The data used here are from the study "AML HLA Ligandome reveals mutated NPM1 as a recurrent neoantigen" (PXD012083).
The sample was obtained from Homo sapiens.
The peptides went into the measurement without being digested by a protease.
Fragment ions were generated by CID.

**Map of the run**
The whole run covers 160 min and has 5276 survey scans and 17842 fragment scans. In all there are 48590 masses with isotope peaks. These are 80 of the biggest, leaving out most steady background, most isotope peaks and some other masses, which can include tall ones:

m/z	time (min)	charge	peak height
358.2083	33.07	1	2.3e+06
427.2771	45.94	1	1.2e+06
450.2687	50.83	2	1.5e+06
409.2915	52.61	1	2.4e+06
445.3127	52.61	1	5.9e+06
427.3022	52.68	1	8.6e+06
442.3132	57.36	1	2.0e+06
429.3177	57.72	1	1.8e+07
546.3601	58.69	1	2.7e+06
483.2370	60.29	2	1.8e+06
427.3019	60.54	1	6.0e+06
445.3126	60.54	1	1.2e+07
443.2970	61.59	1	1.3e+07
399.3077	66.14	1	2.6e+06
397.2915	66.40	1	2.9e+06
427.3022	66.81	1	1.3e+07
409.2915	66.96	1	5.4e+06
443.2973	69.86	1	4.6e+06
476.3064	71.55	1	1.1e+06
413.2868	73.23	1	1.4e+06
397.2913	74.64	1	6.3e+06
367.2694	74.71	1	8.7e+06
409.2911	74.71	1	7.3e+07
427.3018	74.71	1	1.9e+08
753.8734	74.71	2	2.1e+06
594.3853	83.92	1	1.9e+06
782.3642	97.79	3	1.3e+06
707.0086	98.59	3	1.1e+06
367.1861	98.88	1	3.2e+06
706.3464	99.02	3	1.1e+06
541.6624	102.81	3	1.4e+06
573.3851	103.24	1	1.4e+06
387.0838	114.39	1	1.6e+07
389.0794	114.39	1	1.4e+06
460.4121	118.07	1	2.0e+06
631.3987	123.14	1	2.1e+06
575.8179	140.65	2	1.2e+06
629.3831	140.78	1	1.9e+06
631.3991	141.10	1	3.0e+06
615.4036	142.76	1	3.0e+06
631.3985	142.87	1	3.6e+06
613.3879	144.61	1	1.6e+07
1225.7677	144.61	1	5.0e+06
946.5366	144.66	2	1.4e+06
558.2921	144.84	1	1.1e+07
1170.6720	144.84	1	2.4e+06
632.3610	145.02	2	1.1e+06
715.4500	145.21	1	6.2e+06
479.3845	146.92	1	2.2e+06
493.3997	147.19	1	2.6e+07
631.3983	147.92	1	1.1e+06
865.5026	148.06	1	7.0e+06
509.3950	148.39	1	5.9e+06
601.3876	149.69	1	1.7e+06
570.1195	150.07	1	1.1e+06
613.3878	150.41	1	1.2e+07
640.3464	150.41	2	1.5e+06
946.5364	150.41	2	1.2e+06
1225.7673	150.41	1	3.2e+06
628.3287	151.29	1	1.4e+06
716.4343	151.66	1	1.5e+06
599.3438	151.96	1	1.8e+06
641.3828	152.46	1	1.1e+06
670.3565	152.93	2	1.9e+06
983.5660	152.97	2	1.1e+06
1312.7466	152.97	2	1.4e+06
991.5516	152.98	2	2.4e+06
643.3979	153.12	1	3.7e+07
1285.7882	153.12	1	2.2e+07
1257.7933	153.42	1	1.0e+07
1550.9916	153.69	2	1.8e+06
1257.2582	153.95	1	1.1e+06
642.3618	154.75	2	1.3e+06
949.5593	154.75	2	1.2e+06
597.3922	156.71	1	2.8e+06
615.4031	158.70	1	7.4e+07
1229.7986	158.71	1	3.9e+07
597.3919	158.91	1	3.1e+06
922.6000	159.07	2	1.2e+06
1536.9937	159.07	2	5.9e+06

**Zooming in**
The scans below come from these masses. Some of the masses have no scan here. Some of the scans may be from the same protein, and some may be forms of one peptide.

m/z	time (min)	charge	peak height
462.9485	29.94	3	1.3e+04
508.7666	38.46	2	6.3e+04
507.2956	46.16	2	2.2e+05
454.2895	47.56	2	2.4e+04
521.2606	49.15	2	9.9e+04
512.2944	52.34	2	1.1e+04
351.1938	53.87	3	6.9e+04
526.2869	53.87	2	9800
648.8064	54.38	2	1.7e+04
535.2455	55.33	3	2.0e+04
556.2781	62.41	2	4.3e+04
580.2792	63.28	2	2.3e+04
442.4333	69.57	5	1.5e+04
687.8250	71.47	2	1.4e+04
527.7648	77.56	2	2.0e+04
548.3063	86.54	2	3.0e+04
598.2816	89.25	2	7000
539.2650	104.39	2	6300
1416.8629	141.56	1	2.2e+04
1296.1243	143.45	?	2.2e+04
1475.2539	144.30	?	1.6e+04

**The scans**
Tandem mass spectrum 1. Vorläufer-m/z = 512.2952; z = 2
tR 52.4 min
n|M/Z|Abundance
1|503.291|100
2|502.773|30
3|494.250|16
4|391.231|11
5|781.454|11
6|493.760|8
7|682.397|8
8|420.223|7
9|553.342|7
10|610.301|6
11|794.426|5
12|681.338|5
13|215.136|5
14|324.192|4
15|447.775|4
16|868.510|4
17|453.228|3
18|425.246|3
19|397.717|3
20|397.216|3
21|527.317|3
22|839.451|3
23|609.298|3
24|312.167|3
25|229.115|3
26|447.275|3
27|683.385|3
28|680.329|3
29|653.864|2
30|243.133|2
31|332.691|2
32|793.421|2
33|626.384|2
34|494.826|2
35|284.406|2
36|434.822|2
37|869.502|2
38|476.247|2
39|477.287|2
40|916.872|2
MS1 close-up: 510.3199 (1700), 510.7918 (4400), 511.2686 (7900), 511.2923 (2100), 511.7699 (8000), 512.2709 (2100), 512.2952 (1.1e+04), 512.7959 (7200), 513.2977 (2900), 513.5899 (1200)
Peptide: EIVEKIGVH
Reliability: 99%
Also possible: none close
Fragment ions:
ion	m/z
y3	312.167
y4	425.246
y5	553.342
y6	682.397
y7	781.454
y7++	391.231
y8++	447.775
b2	243.133
b8	868.510
y6-H2O++	332.691
b3-H2O	324.192
b4-H2O	453.228
a2	215.136
parent-H2O++	503.291

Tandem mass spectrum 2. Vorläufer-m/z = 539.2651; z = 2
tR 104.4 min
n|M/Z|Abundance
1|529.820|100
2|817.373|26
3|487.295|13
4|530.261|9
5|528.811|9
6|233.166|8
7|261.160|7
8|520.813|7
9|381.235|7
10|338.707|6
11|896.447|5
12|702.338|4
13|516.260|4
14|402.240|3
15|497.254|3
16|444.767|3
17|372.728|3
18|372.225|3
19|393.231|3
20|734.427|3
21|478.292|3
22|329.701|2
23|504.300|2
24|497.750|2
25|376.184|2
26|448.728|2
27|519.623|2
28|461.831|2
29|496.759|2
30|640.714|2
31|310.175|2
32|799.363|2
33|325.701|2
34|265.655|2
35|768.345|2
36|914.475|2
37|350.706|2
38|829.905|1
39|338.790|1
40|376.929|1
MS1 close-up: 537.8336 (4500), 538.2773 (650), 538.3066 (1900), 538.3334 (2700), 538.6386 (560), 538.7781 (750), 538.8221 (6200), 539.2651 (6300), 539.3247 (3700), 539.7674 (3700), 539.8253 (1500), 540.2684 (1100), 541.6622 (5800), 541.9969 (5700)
Peptide: FLDGTFSKY
Reliability: 99%
Also possible: none close
Fragment ions:
ion	m/z
y2	310.175
y6	702.338
y7	817.373
b2	261.160
b3	376.184
b7	768.345
b8	896.447
b8++	448.728
y7-H2O	799.363
a2	233.166
parent-H2O++	530.261

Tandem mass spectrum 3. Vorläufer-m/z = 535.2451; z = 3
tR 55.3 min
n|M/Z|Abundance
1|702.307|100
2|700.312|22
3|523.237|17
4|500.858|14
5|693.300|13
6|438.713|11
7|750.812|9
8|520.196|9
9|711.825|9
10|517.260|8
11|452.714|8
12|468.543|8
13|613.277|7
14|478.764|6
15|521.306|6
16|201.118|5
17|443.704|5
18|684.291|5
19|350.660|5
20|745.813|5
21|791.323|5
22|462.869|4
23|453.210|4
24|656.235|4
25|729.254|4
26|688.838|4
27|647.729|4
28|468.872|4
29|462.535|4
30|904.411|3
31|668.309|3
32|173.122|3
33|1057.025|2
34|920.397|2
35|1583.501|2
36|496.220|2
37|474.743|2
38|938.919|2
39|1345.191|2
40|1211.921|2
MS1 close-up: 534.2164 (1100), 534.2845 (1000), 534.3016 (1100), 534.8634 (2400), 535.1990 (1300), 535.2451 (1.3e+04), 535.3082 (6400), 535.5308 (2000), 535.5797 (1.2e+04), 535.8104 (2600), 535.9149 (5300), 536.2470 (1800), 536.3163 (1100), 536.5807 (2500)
Peptide: LSPRDDGYSTKDSY
Reliability: 99%
Also possible: none close
Fragment ions:
ion	m/z
y5	613.277
y6	700.312
y6++	350.660
y8	920.397
y12++	702.307
y13++	745.813
b8	904.411
b8++	452.714
b9++	496.220
b12++	668.309
b13++	711.825
y12-H2O++	693.300
b8-H2O++	443.704

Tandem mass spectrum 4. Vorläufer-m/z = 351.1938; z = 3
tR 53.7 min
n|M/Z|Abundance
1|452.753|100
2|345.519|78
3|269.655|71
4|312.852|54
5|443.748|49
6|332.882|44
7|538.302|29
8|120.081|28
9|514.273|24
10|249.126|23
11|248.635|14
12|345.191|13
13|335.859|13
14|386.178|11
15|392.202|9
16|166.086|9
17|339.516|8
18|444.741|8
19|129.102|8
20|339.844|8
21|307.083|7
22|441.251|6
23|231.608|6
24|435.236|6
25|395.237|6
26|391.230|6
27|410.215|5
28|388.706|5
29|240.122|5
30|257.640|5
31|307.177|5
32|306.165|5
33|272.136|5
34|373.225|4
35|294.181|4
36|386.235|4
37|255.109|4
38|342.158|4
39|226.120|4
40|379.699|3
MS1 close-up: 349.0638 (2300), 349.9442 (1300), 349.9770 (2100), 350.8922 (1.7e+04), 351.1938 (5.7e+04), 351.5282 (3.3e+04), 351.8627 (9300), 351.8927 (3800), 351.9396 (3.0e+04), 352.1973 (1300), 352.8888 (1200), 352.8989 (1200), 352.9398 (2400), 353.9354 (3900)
Peptide: DRNKPFKF
Reliability: 99%
Also possible: none close
Fragment ions:
ion	m/z
y1	166.086
y2	294.181
y3	441.251
y4	538.302
y4++	269.655
y7+++	312.852
b2	272.136
b3	386.178
b4	514.273
b4++	257.640
b5++	306.165
b6++	379.699
b7++	443.748
b2-NH3	255.109
b4-H2O++	248.635
b4-NH3++	249.126
b7-NH3++	435.236
parent-H2O+++	345.191
parent-NH3+++	345.519
int KPF	373.225
F immonium	120.081

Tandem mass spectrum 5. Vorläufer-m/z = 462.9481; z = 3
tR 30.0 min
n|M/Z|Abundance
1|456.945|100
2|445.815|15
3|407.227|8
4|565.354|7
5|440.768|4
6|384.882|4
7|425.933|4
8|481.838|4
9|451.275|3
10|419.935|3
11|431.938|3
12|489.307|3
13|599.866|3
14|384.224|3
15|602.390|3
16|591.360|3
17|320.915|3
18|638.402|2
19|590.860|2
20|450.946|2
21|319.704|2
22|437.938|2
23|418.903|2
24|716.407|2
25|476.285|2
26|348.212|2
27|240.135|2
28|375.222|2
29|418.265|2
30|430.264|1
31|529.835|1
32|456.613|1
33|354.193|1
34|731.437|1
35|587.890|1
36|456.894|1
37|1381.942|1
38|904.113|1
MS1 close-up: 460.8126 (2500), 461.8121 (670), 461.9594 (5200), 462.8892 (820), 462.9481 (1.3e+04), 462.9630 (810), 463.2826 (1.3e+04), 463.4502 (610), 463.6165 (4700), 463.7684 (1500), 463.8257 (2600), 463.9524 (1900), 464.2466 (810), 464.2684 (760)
Peptide: EKAKAKELATKLG
Reliability: 99%
Also possible: none close
Fragment ions:
ion	m/z
y4	418.265
y5	489.307
y6	602.390
y7	731.437
y8++	430.264
y10++	529.835
y11++	565.354
y12+++	419.935
b11++	599.866
b2-H2O	240.135
b6-H2O	638.402
b6-H2O++	319.704
b7-H2O++	384.224
b8-H2O++	440.768
b9-H2O++	476.285
b11-H2O++	590.860
b11-NH3++	591.360
parent-H2O+++	456.945

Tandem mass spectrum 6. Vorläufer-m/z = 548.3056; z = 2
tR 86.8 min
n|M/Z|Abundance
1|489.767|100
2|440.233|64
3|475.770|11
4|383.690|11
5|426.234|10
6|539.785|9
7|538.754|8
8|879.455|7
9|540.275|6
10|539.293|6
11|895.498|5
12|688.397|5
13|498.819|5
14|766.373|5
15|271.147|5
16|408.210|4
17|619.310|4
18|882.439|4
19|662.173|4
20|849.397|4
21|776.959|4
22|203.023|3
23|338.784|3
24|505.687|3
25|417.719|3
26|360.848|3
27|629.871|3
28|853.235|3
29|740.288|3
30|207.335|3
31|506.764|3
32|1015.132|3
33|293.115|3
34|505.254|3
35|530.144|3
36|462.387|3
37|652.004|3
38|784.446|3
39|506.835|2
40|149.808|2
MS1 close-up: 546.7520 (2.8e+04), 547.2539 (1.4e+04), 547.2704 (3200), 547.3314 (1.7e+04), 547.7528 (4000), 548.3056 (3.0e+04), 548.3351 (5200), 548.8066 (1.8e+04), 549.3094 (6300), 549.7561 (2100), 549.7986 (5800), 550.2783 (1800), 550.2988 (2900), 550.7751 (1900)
Peptide: NRHPNFLVV
Reliability: 99%
Also possible: none close
Fragment ions:
ion	m/z
y6	688.397
b2	271.147
b3	408.210
b5	619.310
b6	766.373
b6++	383.690
b7	879.455
b7++	440.233
b8++	489.767
parent-H2O++	539.293
parent-NH3++	539.785

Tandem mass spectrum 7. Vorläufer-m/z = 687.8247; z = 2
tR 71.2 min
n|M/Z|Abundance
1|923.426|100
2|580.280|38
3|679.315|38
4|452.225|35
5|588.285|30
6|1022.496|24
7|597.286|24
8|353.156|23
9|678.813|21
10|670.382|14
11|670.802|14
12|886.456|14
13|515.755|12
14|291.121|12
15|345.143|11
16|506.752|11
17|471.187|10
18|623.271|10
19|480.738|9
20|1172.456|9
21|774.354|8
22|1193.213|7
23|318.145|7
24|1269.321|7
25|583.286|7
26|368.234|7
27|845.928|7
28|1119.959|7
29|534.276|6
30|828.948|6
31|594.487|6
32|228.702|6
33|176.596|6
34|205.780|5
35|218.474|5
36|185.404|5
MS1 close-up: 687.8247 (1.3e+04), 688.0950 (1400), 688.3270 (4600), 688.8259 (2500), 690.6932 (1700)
Peptide: NTHVPSHLGSYY
Reliability: 99%
Also possible: none close
Fragment ions:
ion	m/z
y2	345.143
y8	923.426
y9	1022.496
y10++	580.280
b3	353.156
b4	452.225
b8	886.456
b10++	515.755
b11++	597.286
y4-H2O	471.187
b10-H2O++	506.752
b11-H2O++	588.285
parent-H2O++	678.813
parent-NH3++	679.315

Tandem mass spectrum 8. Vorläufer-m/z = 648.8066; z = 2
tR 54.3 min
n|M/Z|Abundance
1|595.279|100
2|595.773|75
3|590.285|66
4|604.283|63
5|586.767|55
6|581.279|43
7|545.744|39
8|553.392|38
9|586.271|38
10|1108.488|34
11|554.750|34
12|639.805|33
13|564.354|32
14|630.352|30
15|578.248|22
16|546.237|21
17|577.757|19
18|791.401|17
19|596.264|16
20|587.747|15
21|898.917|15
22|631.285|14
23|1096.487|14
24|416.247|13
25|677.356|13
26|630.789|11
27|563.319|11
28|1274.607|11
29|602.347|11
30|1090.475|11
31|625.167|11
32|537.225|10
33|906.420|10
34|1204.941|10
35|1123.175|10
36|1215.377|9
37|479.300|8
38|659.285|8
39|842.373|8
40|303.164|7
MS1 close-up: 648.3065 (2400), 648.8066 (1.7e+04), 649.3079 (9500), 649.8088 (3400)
Peptide: LSSKFNNDDSVA
Reliability: 99%
Also possible: none close
Fragment ions:
ion	m/z
y10	1096.487
b4	416.247
b5	563.319
b6	677.356
b7	791.401
b8	906.420
b10	1108.488
b10++	554.750
b11++	604.283
b10-H2O	1090.475
b10-H2O++	545.744
b10-NH3++	546.237
b11-H2O++	595.279
b11-NH3++	595.773
parent-H2O++	639.805
int SSK	303.164

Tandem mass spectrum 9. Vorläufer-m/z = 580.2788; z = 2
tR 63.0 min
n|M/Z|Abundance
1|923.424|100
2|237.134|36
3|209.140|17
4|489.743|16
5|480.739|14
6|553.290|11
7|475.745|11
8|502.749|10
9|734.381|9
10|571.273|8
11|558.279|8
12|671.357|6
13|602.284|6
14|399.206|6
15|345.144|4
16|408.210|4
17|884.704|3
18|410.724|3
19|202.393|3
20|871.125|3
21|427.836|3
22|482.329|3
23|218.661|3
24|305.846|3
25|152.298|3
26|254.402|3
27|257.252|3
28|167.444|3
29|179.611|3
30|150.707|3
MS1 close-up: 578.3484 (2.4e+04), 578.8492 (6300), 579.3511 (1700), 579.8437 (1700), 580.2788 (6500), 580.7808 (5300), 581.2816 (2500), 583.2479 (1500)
Against scan 7, the neutral mass is about 215.09 Da lighter. Shared peaks include scan 7's y2 and y8. Moved by the same mass, divided by the ion's charge: scan 7's b4 to 237.134 (b2 here), b8 to 671.357 (b6 here), b10++ to 408.210 (b8++ here), b11++ to 489.743 (b9++ here).
Peptide: HVPSHLGSYY
Reliability: 99%
Also possible: none close
Fragment ions:
ion	m/z
y2	345.144
y5	602.284
y8	923.424
b2	237.134
b5	558.279
b6	671.357
b8++	408.210
b9++	489.743
y9-H2O++	502.749
b8-H2O++	399.206
b9-H2O++	480.739
a2	209.140
parent-H2O++	571.273

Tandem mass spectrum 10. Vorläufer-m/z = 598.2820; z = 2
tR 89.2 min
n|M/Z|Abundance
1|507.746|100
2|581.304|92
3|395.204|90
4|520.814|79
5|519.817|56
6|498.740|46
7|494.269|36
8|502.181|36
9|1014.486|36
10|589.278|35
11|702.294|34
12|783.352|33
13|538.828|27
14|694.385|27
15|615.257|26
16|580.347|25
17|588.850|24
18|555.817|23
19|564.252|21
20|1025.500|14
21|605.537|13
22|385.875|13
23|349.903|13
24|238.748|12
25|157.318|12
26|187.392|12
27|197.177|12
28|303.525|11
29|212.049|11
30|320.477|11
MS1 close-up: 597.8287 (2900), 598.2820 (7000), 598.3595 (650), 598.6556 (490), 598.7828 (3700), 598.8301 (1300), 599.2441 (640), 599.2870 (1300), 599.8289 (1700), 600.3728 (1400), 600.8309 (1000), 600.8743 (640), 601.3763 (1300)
Peptide: DAADELSVGRY
Reliability: 99%
Also possible: none close
Fragment ions:
ion	m/z
y3	395.204
y4	494.269
y5	581.304
y6	694.385
b5	502.181
b6	615.257
b7	702.294
b10	1014.486
b10++	507.746
b8-H2O	783.352
b10-H2O++	498.740
parent-H2O++	589.278

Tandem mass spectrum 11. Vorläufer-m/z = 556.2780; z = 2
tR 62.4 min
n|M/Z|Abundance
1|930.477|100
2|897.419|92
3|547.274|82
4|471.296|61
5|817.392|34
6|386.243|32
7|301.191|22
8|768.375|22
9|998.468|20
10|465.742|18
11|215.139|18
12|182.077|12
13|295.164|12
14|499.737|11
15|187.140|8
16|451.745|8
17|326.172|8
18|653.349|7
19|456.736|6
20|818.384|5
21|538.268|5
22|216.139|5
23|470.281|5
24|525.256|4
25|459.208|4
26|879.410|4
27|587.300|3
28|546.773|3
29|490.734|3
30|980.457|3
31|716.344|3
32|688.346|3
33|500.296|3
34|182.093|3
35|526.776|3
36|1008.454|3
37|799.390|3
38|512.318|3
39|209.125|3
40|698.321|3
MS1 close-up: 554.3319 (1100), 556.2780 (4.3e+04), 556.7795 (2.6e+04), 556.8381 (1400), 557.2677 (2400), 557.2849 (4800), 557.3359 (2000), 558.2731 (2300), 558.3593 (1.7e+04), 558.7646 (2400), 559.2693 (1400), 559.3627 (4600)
Peptide: ITEDKTELY
Reliability: 99%
Also possible: none close
Fragment ions:
ion	m/z
y2	295.164
y4	525.256
y5	653.349
y6	768.375
y7	897.419
y8	998.468
y8++	499.737
b2	215.139
b4	459.208
b5	587.300
b6	688.346
b7	817.392
b8	930.477
b8++	465.742
y7-H2O	879.410
y8-H2O	980.457
y8-H2O++	490.734
b3-H2O	326.172
b8-H2O++	456.736
parent-H2O++	547.274

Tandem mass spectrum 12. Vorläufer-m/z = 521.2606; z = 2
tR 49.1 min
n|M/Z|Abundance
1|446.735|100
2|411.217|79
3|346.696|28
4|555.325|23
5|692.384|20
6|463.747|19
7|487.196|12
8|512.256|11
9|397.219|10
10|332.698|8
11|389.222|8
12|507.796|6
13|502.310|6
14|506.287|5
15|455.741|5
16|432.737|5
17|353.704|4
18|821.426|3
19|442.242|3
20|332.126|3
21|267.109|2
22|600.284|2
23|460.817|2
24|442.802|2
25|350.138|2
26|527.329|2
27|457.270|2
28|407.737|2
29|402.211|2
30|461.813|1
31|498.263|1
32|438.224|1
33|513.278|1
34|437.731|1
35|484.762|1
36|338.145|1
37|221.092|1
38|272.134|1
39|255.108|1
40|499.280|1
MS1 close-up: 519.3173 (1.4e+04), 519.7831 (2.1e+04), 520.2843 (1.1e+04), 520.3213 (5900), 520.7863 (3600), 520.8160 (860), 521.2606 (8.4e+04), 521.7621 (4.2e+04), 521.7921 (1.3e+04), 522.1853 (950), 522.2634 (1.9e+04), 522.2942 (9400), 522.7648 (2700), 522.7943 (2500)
Peptide: DRVAIHEAM
Reliability: 99%
Also possible: none close
Fragment ions:
ion	m/z
y2	221.092
y3	350.138
y4	487.196
y5	600.284
y8++	463.747
b2	272.134
b4	442.242
b5	555.325
b6	692.384
b6++	346.696
b7	821.426
b7++	411.217
b8++	446.735
y3-H2O	332.126
b2-NH3	255.108
b7-H2O++	402.211
b8-H2O++	437.731
b8-NH3++	438.224
a5	527.329
parent-H2O++	512.256
int HE	267.109
int HEA	338.145

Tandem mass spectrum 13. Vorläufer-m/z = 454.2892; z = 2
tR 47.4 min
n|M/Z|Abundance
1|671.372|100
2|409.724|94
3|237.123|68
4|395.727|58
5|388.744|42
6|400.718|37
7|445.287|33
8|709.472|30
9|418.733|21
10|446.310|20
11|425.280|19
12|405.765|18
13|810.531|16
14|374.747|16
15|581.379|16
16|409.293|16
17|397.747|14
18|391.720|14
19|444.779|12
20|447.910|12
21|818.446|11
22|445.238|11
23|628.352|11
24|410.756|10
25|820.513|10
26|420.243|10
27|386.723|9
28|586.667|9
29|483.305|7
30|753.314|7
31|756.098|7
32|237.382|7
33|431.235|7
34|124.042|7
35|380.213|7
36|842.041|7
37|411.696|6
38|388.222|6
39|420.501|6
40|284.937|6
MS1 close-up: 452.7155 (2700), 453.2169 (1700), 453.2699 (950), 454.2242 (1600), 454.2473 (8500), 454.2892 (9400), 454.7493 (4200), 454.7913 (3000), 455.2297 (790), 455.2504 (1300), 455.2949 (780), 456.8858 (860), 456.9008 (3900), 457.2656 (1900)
Peptide: PTKRPPVL
Reliability: 98%
Also possible: none close
Fragment ions:
ion	m/z
y4	425.280
y5	581.379
y6	709.472
y7	810.531
y7++	405.765
b4	483.305
b7++	388.744
parent-H2O++	445.287

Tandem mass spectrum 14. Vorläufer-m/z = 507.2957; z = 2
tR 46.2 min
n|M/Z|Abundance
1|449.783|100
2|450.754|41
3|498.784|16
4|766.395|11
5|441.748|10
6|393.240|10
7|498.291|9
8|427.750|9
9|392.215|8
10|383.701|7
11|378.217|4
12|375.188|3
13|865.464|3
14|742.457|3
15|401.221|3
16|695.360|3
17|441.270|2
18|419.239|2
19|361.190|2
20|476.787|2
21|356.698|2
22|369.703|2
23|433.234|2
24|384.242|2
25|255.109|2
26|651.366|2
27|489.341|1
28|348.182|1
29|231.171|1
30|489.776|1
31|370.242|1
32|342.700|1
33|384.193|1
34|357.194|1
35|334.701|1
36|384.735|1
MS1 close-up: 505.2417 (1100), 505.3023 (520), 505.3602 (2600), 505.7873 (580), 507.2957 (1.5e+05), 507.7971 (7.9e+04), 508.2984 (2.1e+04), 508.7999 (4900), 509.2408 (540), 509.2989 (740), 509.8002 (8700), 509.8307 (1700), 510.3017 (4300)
Peptide: DRRVGQAVL
Reliability: 99%
Also possible: none close
Fragment ions:
ion	m/z
y2	231.171
y7	742.457
y8++	449.783
b6++	356.698
b7++	392.215
b8++	441.748
y8-NH3++	441.270
b2-NH3	255.109
b6-NH3	695.360
b6-NH3++	348.182
b7-NH3	766.395
b7-NH3++	383.701
b8-NH3	865.464
b8-NH3++	433.234
parent-H2O++	498.291
parent-NH3++	498.784

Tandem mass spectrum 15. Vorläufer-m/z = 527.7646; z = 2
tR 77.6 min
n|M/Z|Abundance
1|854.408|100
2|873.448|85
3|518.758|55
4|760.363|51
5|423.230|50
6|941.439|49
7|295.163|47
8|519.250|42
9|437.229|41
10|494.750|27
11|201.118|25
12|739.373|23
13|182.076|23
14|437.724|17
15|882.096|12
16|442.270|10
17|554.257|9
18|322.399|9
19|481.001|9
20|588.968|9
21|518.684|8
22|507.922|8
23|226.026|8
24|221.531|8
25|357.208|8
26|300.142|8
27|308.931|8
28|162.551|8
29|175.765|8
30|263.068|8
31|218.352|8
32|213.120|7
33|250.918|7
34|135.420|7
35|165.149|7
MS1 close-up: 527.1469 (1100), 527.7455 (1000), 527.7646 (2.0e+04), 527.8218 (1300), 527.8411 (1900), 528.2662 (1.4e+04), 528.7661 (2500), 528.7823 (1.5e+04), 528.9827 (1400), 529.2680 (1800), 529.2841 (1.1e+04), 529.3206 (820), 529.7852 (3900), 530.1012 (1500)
Peptide: ISDGKMQLY
Reliability: 99%
Also possible: none close
Fragment ions:
ion	m/z
y2	295.163
y4	554.257
y6	739.373
y7	854.408
y8	941.439
b7	760.363
b8	873.448
b8++	437.229
parent-H2O++	518.758
parent-NH3++	519.250

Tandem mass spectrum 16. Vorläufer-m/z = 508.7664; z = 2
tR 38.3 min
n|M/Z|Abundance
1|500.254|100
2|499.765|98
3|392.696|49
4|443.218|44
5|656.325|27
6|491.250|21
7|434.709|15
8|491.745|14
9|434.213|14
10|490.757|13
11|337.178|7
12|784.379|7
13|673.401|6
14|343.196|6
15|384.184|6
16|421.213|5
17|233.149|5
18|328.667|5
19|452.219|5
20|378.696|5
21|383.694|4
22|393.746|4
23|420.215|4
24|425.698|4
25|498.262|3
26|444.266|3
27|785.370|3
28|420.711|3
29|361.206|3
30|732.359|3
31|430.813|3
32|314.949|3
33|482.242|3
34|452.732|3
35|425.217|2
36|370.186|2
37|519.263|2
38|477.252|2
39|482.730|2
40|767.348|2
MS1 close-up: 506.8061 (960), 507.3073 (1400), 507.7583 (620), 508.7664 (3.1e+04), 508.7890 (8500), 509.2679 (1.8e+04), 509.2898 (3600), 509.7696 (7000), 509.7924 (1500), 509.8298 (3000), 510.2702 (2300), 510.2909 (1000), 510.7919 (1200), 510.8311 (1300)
Peptide: QRFSHQTL
Reliability: 99%
Also possible: none close
Fragment ions:
ion	m/z
y2	233.149
y3	361.206
y4	498.262
y6	732.359
b4	519.263
b5	656.325
b5++	328.667
b6	784.379
b6++	392.696
b7++	443.218
y3-H2O	343.196
b6-NH3	767.348
b6-H2O++	383.694
b6-NH3++	384.184
b7-H2O++	434.213
b7-NH3++	434.709
parent-H2O++	499.765
parent-NH3++	500.254

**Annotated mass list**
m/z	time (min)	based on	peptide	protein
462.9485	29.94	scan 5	EKAKAKELATKLG	RPL7A
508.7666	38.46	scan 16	QRFSHQTL	MED12
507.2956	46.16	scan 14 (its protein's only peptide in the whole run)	DRRVGQAVL	TPGS1 (rests on one peptide)
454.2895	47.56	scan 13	PTKRPPVL	RPL7A
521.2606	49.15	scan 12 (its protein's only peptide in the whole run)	DRVAIHEAM	MCM5 (rests on one peptide)
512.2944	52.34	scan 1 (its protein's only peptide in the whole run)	EIVEKIGVH	POLR3C (rests on one peptide)
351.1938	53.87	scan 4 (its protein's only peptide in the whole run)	DRNKPFKF	FKBP1A (or a close relative) (rests on one peptide)
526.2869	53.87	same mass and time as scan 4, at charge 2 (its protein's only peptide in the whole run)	DRNKPFKF	FKBP1A (or a close relative) (rests on one peptide)
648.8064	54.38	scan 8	LSSKFNNDDSVA	ATP6V0A2
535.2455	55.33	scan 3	LSPRDDGYSTKDSY	RBMX (or a close relative)
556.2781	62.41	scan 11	ITEDKTELY	RNF213
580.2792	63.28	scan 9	HVPSHLGSYY	FLI1
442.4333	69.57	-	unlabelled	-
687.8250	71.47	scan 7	NTHVPSHLGSYY	FLI1
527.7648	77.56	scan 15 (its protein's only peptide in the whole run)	ISDGKMQLY	ZNF607 (rests on one peptide)
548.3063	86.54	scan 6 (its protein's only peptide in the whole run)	NRHPNFLVV	ATP6V1F (rests on one peptide)
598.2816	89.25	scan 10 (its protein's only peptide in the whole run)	DAADELSVGRY	HOXA9 (rests on one peptide)
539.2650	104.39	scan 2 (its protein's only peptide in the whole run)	FLDGTFSKY	CCRL2 (rests on one peptide)
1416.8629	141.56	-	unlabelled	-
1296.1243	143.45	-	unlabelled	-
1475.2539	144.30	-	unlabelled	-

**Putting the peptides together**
- Scans 5 and 13: 2 peptides of Large ribosomal subunit protein eL8 (RPL7A, P62424). These scans cover residues 129-136 and 254-266 of its 266 residues.
- Scans 7 and 9: 2 peptides of Friend leukemia integration 1 transcription factor (FLI1, Q01543). These scans cover residues 441-452 of its 452 residues.